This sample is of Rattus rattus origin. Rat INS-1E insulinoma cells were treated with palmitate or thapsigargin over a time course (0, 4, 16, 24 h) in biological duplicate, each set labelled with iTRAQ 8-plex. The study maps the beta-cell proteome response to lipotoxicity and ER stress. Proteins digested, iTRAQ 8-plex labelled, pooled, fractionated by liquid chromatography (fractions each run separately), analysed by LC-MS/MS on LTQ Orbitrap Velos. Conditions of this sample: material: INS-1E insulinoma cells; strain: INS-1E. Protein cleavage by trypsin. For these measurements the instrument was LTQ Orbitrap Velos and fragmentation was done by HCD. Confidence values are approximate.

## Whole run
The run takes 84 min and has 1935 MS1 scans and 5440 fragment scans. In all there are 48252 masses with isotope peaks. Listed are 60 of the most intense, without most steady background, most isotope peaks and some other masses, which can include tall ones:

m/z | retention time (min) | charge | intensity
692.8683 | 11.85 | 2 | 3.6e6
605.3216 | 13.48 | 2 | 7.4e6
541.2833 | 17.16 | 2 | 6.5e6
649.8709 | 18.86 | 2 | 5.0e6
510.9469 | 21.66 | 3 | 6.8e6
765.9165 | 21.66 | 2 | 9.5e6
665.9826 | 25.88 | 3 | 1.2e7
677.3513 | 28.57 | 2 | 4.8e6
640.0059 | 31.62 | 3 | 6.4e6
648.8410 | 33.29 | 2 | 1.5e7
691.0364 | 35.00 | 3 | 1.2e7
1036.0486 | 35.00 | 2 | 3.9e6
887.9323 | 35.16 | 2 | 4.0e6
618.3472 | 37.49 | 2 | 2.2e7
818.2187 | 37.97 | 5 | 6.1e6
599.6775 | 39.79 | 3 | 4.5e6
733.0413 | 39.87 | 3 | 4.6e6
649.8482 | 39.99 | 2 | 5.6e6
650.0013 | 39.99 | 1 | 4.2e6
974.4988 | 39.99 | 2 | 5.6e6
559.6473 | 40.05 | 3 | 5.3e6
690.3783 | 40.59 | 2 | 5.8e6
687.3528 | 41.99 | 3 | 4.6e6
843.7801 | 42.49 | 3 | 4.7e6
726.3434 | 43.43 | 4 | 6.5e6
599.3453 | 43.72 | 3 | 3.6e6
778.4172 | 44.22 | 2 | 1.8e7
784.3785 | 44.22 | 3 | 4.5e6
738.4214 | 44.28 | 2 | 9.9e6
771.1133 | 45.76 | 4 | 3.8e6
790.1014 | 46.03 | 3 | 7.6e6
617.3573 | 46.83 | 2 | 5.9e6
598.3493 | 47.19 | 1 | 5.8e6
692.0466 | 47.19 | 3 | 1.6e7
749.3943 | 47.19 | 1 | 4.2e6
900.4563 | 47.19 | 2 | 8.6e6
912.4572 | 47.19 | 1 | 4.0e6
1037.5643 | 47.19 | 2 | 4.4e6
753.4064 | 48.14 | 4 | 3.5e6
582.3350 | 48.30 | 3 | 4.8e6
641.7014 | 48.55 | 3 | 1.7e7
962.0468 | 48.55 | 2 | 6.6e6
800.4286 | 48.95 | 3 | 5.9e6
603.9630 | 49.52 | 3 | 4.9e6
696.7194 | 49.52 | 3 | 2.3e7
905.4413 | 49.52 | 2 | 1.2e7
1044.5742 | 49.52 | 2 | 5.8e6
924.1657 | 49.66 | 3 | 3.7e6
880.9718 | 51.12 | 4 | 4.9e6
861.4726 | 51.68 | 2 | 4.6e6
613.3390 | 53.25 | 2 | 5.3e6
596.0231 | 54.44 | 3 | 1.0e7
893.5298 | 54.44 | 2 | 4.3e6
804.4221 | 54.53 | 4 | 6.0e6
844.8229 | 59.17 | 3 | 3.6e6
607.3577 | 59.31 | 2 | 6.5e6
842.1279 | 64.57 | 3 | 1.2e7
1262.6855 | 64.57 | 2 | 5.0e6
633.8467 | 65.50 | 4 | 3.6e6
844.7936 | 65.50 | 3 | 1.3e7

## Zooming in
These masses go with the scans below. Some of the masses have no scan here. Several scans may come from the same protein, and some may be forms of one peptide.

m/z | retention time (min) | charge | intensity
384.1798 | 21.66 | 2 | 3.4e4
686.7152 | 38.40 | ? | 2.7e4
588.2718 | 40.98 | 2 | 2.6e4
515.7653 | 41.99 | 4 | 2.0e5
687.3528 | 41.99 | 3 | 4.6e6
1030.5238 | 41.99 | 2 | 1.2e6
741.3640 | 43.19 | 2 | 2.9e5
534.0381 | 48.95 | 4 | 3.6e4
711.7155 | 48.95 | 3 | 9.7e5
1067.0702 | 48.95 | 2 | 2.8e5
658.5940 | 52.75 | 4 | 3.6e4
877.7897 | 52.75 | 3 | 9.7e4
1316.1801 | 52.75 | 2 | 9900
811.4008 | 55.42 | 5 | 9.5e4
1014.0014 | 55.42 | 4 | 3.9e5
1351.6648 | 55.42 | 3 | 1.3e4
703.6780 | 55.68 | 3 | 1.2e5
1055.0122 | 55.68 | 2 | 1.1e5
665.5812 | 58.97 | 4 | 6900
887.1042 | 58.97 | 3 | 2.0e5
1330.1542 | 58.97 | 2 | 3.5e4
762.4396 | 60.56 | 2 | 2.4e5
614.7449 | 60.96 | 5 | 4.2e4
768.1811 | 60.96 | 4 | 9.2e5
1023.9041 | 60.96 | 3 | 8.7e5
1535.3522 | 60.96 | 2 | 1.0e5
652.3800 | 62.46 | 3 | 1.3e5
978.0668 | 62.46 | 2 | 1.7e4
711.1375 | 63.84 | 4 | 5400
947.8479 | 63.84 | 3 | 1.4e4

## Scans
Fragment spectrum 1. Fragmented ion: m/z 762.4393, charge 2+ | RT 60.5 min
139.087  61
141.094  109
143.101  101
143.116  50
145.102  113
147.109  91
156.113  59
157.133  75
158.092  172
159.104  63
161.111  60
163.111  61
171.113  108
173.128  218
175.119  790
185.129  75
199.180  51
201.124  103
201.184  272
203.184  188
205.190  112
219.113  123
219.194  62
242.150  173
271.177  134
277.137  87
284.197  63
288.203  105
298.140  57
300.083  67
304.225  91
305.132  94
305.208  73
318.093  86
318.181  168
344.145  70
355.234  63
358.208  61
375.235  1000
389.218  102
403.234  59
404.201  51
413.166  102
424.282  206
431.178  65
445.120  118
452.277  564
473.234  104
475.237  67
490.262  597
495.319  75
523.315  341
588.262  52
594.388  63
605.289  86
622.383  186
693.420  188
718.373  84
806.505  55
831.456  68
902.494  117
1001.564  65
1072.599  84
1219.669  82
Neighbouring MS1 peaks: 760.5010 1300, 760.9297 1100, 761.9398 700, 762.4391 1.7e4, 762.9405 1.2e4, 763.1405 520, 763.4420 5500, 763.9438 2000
Assigned peaks:
143.116	internal AV-28
157.133	internal AL-28
158.092	y1-17
171.113	internal AV
173.128	internal SI-28
175.119	y1
185.129	internal AL
201.124	internal SI
242.150	internal AVA
271.177	y2-17
284.197	internal VAL
288.203	y2
300.083	internal DDS-18
305.208	cleaved tag
318.093	internal DDS
344.145	internal LDD
355.234	internal AVAL
358.208	y3-17
375.235	y3
424.282	a1
431.178	internal LDDS
452.277	b1
473.234	y4-17
490.262	y4
495.319	a2
523.315	b2
588.262	y5-17
594.388	a3
605.289	y5
622.383	b3
693.420	b4
718.373	y6
806.505	b5
831.456	y7
902.494	y8
1001.564	y9
1072.599	y10
Candidates, best first: {"[iTRAQ8plex]-FAVALLDDSIR": 0.99}
Protein: Aladin WD repeat nucleoporin (Aaas, A0ABK0LBY3, Rattus norvegicus)

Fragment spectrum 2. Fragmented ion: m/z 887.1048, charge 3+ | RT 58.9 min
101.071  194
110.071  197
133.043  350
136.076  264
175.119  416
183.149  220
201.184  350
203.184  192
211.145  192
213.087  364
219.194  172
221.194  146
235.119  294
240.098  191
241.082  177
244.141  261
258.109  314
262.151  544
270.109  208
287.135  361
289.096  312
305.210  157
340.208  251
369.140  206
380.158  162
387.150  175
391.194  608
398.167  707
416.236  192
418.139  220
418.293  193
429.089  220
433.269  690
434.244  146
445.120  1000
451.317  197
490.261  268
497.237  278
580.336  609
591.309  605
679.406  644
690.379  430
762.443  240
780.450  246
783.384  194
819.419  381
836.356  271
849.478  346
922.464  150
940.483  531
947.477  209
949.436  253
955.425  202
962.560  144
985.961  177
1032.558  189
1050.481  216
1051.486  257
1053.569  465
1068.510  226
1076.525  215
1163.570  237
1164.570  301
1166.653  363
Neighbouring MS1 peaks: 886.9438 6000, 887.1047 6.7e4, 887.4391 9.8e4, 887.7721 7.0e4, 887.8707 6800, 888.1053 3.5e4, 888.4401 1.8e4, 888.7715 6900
Assigned peaks:
101.071	Imm-Q
133.043	Imm-C(cam)
175.119	y1
240.098	internal QE-18
244.141	y2-18
258.109	internal QE
262.151	y2
289.096	internal C[Carbamidomethyl]Q
305.210	cleaved tag
369.140	internal QEE-18
387.150	internal QEE
391.194	y3
418.139	internal C[Carbamidomethyl]QE
433.269	b1
490.261	y4
580.336	b2
591.309	y5
679.406	b3
690.379	y6
762.443	b4-18
780.450	b4
819.419	y7
922.464	b5-18
940.483	b5
947.477	y8
1053.569	b6
1076.525	y9
1166.653	b7
Candidates, best first: {"[iTRAQ8plex]-QFVTC[Carbamidomethyl]ILC[Carbamidomethyl]QEEQEVTVESR": 0.99}
Protein: E3 ubiquitin-protein ligase (Ubr2, D5MTH0, Rattus norvegicus)

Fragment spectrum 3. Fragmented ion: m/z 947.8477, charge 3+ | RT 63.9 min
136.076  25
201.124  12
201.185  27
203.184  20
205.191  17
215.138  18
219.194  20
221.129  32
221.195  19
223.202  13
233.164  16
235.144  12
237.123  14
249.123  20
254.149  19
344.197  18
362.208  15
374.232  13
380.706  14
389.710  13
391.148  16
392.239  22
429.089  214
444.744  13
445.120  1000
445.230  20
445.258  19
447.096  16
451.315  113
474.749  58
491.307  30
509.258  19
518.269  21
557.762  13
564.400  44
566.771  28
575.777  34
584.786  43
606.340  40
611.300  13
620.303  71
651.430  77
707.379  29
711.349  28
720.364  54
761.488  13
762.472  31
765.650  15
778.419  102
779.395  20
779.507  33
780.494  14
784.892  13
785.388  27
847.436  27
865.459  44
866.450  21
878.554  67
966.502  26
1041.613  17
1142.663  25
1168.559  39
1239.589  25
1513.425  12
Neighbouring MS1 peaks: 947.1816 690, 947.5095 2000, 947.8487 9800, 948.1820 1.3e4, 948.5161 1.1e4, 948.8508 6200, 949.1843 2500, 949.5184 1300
Assigned peaks:
136.076	Imm-Y
344.197	internal TFI-18
362.208	internal TFI
391.148	internal STSD
392.239	b1
451.315	y1
491.307	b2
564.400	y2
606.340	b3
651.430	y3
707.379	b4
761.488	y4-18
762.472	y4-17
778.419	b5
847.436	b6-18
865.459	b6
866.450	b6 iso1
878.554	y5
966.502	b7
1041.613	y6
1142.663	y7
1168.559	b9
1239.589	b10
Candidates, best first: {"[iTRAQ8plex]-SVDTASTSDAVTFITYVQSLK[iTRAQ8plex]": 0.99}
Protein: Cytoplasmic dynein 1 heavy chain 1 (Dync1h1, P38650, Rattus norvegicus)

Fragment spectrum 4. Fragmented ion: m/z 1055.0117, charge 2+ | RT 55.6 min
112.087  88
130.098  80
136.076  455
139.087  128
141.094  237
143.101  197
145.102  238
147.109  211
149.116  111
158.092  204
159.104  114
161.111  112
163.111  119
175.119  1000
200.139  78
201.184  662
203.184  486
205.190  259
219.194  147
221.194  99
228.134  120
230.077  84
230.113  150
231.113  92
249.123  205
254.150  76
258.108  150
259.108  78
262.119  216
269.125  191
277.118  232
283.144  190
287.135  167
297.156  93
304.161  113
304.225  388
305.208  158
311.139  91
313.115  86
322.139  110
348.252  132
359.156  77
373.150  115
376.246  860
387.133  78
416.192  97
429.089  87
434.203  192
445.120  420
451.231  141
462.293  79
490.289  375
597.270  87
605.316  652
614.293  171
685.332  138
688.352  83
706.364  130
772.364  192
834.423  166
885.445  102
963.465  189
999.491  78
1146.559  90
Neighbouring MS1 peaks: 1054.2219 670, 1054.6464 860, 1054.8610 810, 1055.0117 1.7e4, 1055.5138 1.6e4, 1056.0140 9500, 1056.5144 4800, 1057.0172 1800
Assigned peaks:
112.087	Imm-R-17
136.076	Imm-Y
158.092	y1-17
175.119	y1
200.139	internal NL-28
228.134	internal NL
230.077	internal ND
230.113	internal TQ
249.123	internal EF-28
258.108	internal QE
259.108	internal EF-18
262.119	internal FN
277.118	internal EF
283.144	internal YF-28
287.135	y2-17
304.161	y2
305.208	cleaved tag
311.139	internal YF
322.139	internal SAY
348.252	a1
359.156	internal TQE
376.246	b1
434.203	y3-17
451.231	y3
462.293	a2
490.289	b2
597.270	y4-17
605.316	b3
614.293	y4
685.332	y5
688.352	b4-18
706.364	b4
772.364	y6
834.423	b5
885.445	y7
963.465	b6
999.491	y8
1146.559	y9
Candidates, best first: {"[iTRAQ8plex]-ANDTQEFNLSAYFER": 0.99}
Protein: Dual specificity protein phosphatase (Dusp3, A0ABK0LDS2, Rattus norvegicus)

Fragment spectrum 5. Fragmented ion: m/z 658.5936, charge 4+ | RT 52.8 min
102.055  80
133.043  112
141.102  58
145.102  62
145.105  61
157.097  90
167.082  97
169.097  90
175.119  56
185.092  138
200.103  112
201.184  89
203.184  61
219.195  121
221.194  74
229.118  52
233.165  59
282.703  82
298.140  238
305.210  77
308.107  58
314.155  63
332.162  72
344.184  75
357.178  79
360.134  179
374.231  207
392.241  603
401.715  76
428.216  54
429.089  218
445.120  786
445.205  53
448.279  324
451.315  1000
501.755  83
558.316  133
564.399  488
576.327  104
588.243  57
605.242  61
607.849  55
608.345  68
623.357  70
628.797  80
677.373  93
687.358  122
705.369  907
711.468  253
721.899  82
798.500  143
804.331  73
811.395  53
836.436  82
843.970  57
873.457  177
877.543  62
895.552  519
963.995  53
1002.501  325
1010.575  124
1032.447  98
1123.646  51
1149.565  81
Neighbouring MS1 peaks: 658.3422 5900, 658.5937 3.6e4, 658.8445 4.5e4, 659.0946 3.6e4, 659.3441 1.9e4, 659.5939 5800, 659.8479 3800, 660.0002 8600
Assigned peaks:
102.055	Imm-E
133.043	Imm-C(cam)
141.102	internal PA-28
157.097	internal PS-28
167.082	internal PS-18
169.097	internal PA
185.092	internal PS
200.103	internal AQ
229.118	internal LD
282.703	y2^2+
298.140	internal EPA
305.210	cleaved tag
308.107	internal FC[Carbamidomethyl]
332.162	internal PSF
357.178	internal QLD
360.134	internal C[Carbamidomethyl]AQ
392.241	b1
428.216	internal AQLD
445.205	internal PAEF
448.279	y5^2+
451.315	y1
558.316	b3-18
564.399	y2
576.327	b3
605.242	internal PAEFC[Carbamidomethyl]
677.373	a4
687.358	b4-18
705.369	b4
711.468	y3
798.500	y4
873.457	b6
877.543	y5-18
895.552	y5
963.995	y14^2+
1002.501	b7
1010.575	y6
1149.565	b8
Candidates, best first: {"[iTRAQ8plex]-SPSEPAEFC[Carbamidomethyl]AQLDPSFIK[iTRAQ8plex]": 0.99}
Protein: 3-mercaptopyruvate sulfurtransferase (Mpst, P97532, Rattus norvegicus)

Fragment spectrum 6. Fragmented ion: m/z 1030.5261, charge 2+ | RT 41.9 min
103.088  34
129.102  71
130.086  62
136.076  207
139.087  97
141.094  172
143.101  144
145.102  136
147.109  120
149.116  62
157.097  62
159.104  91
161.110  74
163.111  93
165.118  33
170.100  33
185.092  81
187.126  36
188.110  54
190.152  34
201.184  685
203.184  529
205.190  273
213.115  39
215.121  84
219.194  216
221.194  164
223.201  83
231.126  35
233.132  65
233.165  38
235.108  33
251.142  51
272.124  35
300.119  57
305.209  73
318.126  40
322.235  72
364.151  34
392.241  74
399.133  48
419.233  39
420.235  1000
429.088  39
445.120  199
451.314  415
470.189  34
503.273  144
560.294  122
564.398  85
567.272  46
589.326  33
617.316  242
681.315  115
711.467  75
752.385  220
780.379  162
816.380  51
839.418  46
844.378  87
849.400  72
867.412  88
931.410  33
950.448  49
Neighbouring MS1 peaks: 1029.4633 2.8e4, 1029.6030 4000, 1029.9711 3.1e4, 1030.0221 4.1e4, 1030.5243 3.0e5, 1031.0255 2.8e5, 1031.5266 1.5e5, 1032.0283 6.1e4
Assigned peaks:
136.076	Imm-Y
300.119	internal TTD-18
305.209	cleaved tag
318.126	internal TTD
364.151	internal TDF
392.241	a1
420.235	b1
451.314	y1
503.273	b2-64
560.294	b3-64
564.398	y2
567.272	b2
617.316	b4-64
681.315	b4
711.467	y3
780.379	b5-64
816.380	a5
844.378	b5
867.412	b6-64
931.410	b6
Candidates, best first: {"[iTRAQ8plex]-DM[Oxidation]GGYSTTTDFIK[iTRAQ8plex]": 0.99}
Protein: Isocitrate dehydrogenase [NAD] subunit beta, mitochondrial (Idh3B, Q68FX0, Rattus norvegicus)

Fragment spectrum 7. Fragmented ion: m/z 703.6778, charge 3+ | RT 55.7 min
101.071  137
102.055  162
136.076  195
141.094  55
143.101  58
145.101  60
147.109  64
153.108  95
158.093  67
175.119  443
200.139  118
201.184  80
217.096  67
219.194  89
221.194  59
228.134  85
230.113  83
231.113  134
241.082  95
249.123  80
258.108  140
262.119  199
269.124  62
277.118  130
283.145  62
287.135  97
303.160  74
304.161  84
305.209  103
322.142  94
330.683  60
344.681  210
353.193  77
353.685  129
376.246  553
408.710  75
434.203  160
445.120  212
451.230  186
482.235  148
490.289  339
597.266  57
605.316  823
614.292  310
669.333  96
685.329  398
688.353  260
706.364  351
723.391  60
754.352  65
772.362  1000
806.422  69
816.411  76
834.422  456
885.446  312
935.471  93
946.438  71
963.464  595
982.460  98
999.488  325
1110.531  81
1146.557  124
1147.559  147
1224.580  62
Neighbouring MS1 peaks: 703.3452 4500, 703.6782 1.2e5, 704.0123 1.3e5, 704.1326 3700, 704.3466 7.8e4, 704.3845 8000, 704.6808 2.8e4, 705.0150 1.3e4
Same neutral mass as scan 4, in a different charge state and at about the same time. Shared peaks include scan 4's y2, y3, y4, y5, y6, y7, y8 and y9.
Assigned peaks:
101.071	Imm-Q
102.055	Imm-E
136.076	Imm-Y
158.093	y1-17
175.119	y1
200.139	internal NL-28
228.134	internal NL
230.113	internal TQ
249.123	internal EF-28
258.108	internal QE
262.119	internal FN
277.118	internal EF
287.135	y2-17
304.161	y2
305.209	cleaved tag
322.142	internal SAY
376.246	b1
434.203	y3-17
451.230	y3
490.289	b2
597.266	y4-17
605.316	b3
614.292	y4
685.329	y5
688.353	b4-18
706.364	b4
754.352	y6-18
772.362	y6
806.422	a5
816.411	b5-18
834.422	b5
885.446	y7
935.471	a6
946.438	b6-17
963.464	b6
982.460	y8-17
999.488	y8
1110.531	b7
1146.557	y9
1147.559	y9 iso1
1224.580	b8
Candidates, best first: {"[iTRAQ8plex]-ANDTQEFNLSAYFER": 0.99}
Protein: Dual specificity protein phosphatase (Dusp3, A0ABK0LDS2, Rattus norvegicus)

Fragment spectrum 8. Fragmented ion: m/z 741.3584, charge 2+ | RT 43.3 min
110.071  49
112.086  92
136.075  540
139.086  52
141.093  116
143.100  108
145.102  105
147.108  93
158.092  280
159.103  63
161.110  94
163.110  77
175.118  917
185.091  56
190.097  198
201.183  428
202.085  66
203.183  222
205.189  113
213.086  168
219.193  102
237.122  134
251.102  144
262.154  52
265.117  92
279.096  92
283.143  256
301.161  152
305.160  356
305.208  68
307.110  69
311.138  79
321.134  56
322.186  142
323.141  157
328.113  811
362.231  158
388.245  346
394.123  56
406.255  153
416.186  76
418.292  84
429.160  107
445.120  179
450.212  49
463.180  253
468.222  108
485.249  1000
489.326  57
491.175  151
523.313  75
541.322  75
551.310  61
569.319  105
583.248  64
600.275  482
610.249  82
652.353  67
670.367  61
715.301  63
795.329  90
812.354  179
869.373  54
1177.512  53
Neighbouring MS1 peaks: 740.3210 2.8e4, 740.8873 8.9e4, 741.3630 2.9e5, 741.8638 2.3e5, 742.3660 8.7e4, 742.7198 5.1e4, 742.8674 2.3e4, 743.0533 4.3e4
Assigned peaks:
112.086	Imm-R-17
136.075	Imm-Y
158.092	y1-17
175.118	y1
185.091	internal PD-28
213.086	internal PD
237.122	internal YT-28
251.102	internal DY-28
265.117	internal YT
279.096	internal DY
283.143	internal YF-28
305.160	y2-17
305.208	cleaved tag
311.138	internal YF
322.186	y2
328.113	internal PDD
394.123	internal DDY
406.255	b1
429.160	internal TPDD
468.222	y3-17
485.249	y3
491.175	internal PDDY
541.322	a2
551.310	b2-18
569.319	b2
583.248	y4-17
600.275	y4
652.353	b3-18
670.367	b3
715.301	y5
795.329	y6-17
812.354	y6
Candidates, best first: {"[iTRAQ8plex]-TYTPDDYFR": 0.90}
Protein: Synaptotagmin-17 (Syt17, Q62807, Rattus norvegicus)

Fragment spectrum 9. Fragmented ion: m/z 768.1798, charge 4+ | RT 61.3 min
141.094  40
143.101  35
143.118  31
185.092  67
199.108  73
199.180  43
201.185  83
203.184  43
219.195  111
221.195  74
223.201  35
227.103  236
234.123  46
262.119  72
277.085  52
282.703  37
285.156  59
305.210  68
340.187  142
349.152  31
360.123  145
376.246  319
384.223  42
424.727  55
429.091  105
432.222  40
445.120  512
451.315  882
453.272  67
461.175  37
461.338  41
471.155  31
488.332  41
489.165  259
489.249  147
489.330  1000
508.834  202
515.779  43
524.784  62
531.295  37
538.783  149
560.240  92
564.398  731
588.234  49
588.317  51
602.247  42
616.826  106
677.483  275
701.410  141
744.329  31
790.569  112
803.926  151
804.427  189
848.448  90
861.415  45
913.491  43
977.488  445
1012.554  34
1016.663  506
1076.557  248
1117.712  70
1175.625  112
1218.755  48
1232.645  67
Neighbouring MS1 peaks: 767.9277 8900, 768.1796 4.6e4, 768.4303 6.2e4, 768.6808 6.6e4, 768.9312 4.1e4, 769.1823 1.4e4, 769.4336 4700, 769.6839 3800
Assigned peaks:
199.108	internal TP
227.103	internal PE
234.123	internal NF-28
262.119	internal NF
277.085	internal M[Oxidation]E
282.703	y2^2+
285.156	internal GLN
305.210	cleaved tag
340.187	internal PEL
349.152	internal NFS
360.123	internal PDM[Oxidation]
376.246	b1
384.223	internal VGLN
432.222	internal GLNF
451.315	y1
453.272	internal PELL
461.338	a2
489.165	internal PDM[Oxidation]E
489.330	b2
508.834	y6^2+
564.398	y2
588.234	internal PDM[Oxidation]EV
677.483	y3
701.410	b4
790.569	y4
848.448	b5
913.491	b6-64
977.488	b6
1012.554	b7-64
1016.663	y6
1076.557	b7
1117.712	y7
1175.625	b8
1218.755	y8
1232.645	b9
Candidates, best first: {"[iTRAQ8plex]-ALPDM[Oxidation]EVVGLNFSSATTPELLLK[iTRAQ8plex]": 0.99}
Protein: Cytoplasmic dynein 1 heavy chain 1 (Dync1h1, P38650, Rattus norvegicus)

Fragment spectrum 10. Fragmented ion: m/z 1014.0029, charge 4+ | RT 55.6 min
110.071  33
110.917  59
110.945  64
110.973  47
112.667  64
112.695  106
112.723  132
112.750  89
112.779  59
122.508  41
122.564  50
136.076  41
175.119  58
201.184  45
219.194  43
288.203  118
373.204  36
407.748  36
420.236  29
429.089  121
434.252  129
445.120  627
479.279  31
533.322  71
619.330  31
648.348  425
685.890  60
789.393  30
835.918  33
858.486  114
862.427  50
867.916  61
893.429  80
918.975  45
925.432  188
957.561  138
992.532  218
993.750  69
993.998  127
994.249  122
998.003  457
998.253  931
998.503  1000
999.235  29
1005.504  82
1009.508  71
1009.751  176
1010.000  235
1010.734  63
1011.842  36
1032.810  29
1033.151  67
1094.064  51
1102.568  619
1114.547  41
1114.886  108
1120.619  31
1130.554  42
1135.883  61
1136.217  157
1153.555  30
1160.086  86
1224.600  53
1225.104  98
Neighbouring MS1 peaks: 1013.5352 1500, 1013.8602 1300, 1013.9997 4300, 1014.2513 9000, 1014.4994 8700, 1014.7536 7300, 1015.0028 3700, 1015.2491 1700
Assigned peaks:
110.071	Imm-H
136.076	Imm-Y
175.119	y1
288.203	y2
407.748	y6^2+
434.252	b1
533.322	b2
648.348	b3
685.890	y12^2+
858.486	b5
862.427	y23^3+
867.916	b12^2+
918.975	y16^2+
925.432	b13^2+
957.561	b6
998.003	p-64^4+
998.253	p-64^4+ iso1
998.503	p-64^4+ iso2
1009.508	p-18^4+
1009.751	p-17^4+
1010.000	p-17^4+ iso1
1032.810	y27^3+
1033.151	y27^3+ iso1
1094.064	y20-17^2+
1102.568	y20^2+
1120.619	b7
1135.883	y30^3+
1136.217	y30^3+ iso1
1160.086	y21^2+
1224.600	y22^2+
1225.104	y22^2+ iso1
Candidates, best first: {"[iTRAQ8plex]-EVDPLVYNM[Oxidation]SHEDPGNVSYSEIGGLSEQIRELR": 0.90}
Protein: 26S proteasome regulatory subunit 10B (Psmc6, A6KDZ6, Rattus norvegicus)

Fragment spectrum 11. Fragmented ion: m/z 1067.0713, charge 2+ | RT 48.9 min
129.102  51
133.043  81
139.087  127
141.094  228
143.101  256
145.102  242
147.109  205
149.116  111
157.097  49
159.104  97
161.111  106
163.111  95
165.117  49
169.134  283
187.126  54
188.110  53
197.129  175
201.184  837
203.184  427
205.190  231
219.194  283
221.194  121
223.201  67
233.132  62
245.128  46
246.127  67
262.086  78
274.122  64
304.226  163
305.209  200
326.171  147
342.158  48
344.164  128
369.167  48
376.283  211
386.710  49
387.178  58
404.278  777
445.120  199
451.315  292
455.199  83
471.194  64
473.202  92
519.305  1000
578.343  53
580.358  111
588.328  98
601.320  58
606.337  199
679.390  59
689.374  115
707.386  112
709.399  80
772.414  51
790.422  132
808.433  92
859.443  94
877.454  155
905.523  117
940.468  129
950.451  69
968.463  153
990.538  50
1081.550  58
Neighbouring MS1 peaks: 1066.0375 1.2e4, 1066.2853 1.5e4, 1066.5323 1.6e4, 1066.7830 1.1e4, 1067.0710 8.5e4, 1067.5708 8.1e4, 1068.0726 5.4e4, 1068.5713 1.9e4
Assigned peaks:
133.043	Imm-C(cam)
305.209	cleaved tag
326.171	internal PVE
376.283	a1
404.278	b1
451.315	y1
519.305	b2
578.343	a3
580.358	y2
588.328	b3-18
606.337	b3
679.390	a4
689.374	b4-18
707.386	b4
709.399	y3
790.422	b5-18
808.433	b5
905.523	y5
940.468	a6
950.451	b6-18
968.463	b6
1081.550	b7
Candidates, best first: {"[iTRAQ8plex]-VDSTTC[Carbamidomethyl]LFPVEEK[iTRAQ8plex]": 0.99}
Protein: Glutamine--fructose-6-phosphate aminotransferase [isomerizing] 1 (Gfpt1, P82808, Rattus norvegicus)

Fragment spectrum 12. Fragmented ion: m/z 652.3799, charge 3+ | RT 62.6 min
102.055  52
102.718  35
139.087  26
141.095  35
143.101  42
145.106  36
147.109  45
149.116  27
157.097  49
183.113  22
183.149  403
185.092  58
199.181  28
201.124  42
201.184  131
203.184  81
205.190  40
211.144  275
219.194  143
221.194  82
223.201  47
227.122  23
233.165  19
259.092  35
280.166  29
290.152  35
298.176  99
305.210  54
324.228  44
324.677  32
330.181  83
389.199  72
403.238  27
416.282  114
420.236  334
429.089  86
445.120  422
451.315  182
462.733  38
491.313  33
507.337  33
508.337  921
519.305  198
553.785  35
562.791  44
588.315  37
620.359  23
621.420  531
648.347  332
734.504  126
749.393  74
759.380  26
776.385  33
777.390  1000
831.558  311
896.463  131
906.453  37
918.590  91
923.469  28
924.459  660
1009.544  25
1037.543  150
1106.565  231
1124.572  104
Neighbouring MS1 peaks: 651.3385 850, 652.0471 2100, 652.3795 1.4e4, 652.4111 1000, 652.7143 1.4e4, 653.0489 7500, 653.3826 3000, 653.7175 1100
Assigned peaks:
102.055	Imm-E
157.097	internal SP-28
183.113	internal LS-18
183.149	internal PL-28
185.092	internal SP
201.124	internal LS
211.144	internal PL
259.092	internal EE
280.166	internal LSP-18
298.176	internal LSP
305.210	cleaved tag
324.228	internal PLL
416.282	y5^2+
420.236	b1
451.315	y1
491.313	a2
507.337	y7-18^2+
508.337	y2
519.305	b2
621.420	y3
648.347	b3
734.504	y4
749.393	a4
759.380	b4-18
777.390	b4
831.558	y5
896.463	a5
906.453	b5-18
918.590	y6
924.459	b5
1009.544	a6
1037.543	b6
1106.565	b7-18
1124.572	b7
Candidates, best first: {"[iTRAQ8plex]-DVEEFLSPLLGK[iTRAQ8plex]": 0.99}
Protein: Large ribosomal subunit protein mL49 (Mrpl49, A0A8I6AG94, Rattus norvegicus)

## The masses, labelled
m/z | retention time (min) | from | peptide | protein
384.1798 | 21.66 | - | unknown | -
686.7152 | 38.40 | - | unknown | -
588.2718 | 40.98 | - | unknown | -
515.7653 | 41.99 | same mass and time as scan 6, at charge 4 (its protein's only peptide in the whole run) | [iTRAQ8plex]-DM[Oxidation]GGYSTTTDFIK[iTRAQ8plex] | Idh3B (rests on one peptide)
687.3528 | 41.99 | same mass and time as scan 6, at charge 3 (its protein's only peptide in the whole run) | [iTRAQ8plex]-DM[Oxidation]GGYSTTTDFIK[iTRAQ8plex] | Idh3B (rests on one peptide)
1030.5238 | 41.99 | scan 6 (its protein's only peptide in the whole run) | [iTRAQ8plex]-DM[Oxidation]GGYSTTTDFIK[iTRAQ8plex] | Idh3B (rests on one peptide)
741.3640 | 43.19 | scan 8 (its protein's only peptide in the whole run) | [iTRAQ8plex]-TYTPDDYFR | Syt17 (rests on one peptide)
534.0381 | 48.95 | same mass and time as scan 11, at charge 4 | [iTRAQ8plex]-VDSTTC[Carbamidomethyl]LFPVEEK[iTRAQ8plex] | Gfpt1
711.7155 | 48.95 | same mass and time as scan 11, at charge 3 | [iTRAQ8plex]-VDSTTC[Carbamidomethyl]LFPVEEK[iTRAQ8plex] | Gfpt1
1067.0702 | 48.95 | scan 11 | [iTRAQ8plex]-VDSTTC[Carbamidomethyl]LFPVEEK[iTRAQ8plex] | Gfpt1
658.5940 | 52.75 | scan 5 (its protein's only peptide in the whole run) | [iTRAQ8plex]-SPSEPAEFC[Carbamidomethyl]AQLDPSFIK[iTRAQ8plex] | Mpst (rests on one peptide)
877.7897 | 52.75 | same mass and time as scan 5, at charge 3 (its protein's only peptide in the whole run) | [iTRAQ8plex]-SPSEPAEFC[Carbamidomethyl]AQLDPSFIK[iTRAQ8plex] | Mpst (rests on one peptide)
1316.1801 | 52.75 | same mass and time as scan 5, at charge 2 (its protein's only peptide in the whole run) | [iTRAQ8plex]-SPSEPAEFC[Carbamidomethyl]AQLDPSFIK[iTRAQ8plex] | Mpst (rests on one peptide)
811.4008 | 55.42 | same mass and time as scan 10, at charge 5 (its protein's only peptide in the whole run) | [iTRAQ8plex]-EVDPLVYNM[Oxidation]SHEDPGNVSYSEIGGLSEQIRELR | Psmc6 (rests on one peptide)
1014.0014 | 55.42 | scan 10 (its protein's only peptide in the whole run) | [iTRAQ8plex]-EVDPLVYNM[Oxidation]SHEDPGNVSYSEIGGLSEQIRELR | Psmc6 (rests on one peptide)
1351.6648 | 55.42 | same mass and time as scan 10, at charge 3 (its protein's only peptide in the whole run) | [iTRAQ8plex]-EVDPLVYNM[Oxidation]SHEDPGNVSYSEIGGLSEQIRELR | Psmc6 (rests on one peptide)
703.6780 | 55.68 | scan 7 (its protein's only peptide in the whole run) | [iTRAQ8plex]-ANDTQEFNLSAYFER | Dusp3 (rests on one peptide)
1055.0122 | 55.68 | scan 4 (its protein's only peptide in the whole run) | [iTRAQ8plex]-ANDTQEFNLSAYFER | Dusp3 (rests on one peptide)
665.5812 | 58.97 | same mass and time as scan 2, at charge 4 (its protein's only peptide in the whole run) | [iTRAQ8plex]-QFVTC[Carbamidomethyl]ILC[Carbamidomethyl]QEEQEVTVESR | Ubr2 (rests on one peptide)
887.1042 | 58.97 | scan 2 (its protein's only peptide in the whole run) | [iTRAQ8plex]-QFVTC[Carbamidomethyl]ILC[Carbamidomethyl]QEEQEVTVESR | Ubr2 (rests on one peptide)
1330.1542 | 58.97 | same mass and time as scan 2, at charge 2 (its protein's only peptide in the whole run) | [iTRAQ8plex]-QFVTC[Carbamidomethyl]ILC[Carbamidomethyl]QEEQEVTVESR | Ubr2 (rests on one peptide)
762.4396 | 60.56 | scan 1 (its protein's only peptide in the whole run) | [iTRAQ8plex]-FAVALLDDSIR | Aaas (rests on one peptide)
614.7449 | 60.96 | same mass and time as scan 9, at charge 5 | [iTRAQ8plex]-ALPDM[Oxidation]EVVGLNFSSATTPELLLK[iTRAQ8plex] | Dync1h1
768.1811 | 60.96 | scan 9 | [iTRAQ8plex]-ALPDM[Oxidation]EVVGLNFSSATTPELLLK[iTRAQ8plex] | Dync1h1
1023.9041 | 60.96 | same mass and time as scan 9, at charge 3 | [iTRAQ8plex]-ALPDM[Oxidation]EVVGLNFSSATTPELLLK[iTRAQ8plex] | Dync1h1
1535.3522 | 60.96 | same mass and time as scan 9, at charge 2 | [iTRAQ8plex]-ALPDM[Oxidation]EVVGLNFSSATTPELLLK[iTRAQ8plex] | Dync1h1
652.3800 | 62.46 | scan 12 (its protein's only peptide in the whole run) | [iTRAQ8plex]-DVEEFLSPLLGK[iTRAQ8plex] | Mrpl49 (rests on one peptide)
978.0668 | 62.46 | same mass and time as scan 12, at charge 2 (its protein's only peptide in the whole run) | [iTRAQ8plex]-DVEEFLSPLLGK[iTRAQ8plex] | Mrpl49 (rests on one peptide)
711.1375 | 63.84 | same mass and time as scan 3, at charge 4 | [iTRAQ8plex]-SVDTASTSDAVTFITYVQSLK[iTRAQ8plex] | Dync1h1
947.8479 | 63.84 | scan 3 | [iTRAQ8plex]-SVDTASTSDAVTFITYVQSLK[iTRAQ8plex] | Dync1h1

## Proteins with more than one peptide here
- Scans 3 and 9: 2 peptides of Cytoplasmic dynein 1 heavy chain 1 (Dync1h1, P38650, Rattus norvegicus). These scans cover residues 1155-1175 and 2609-2631 of its 4644 residues.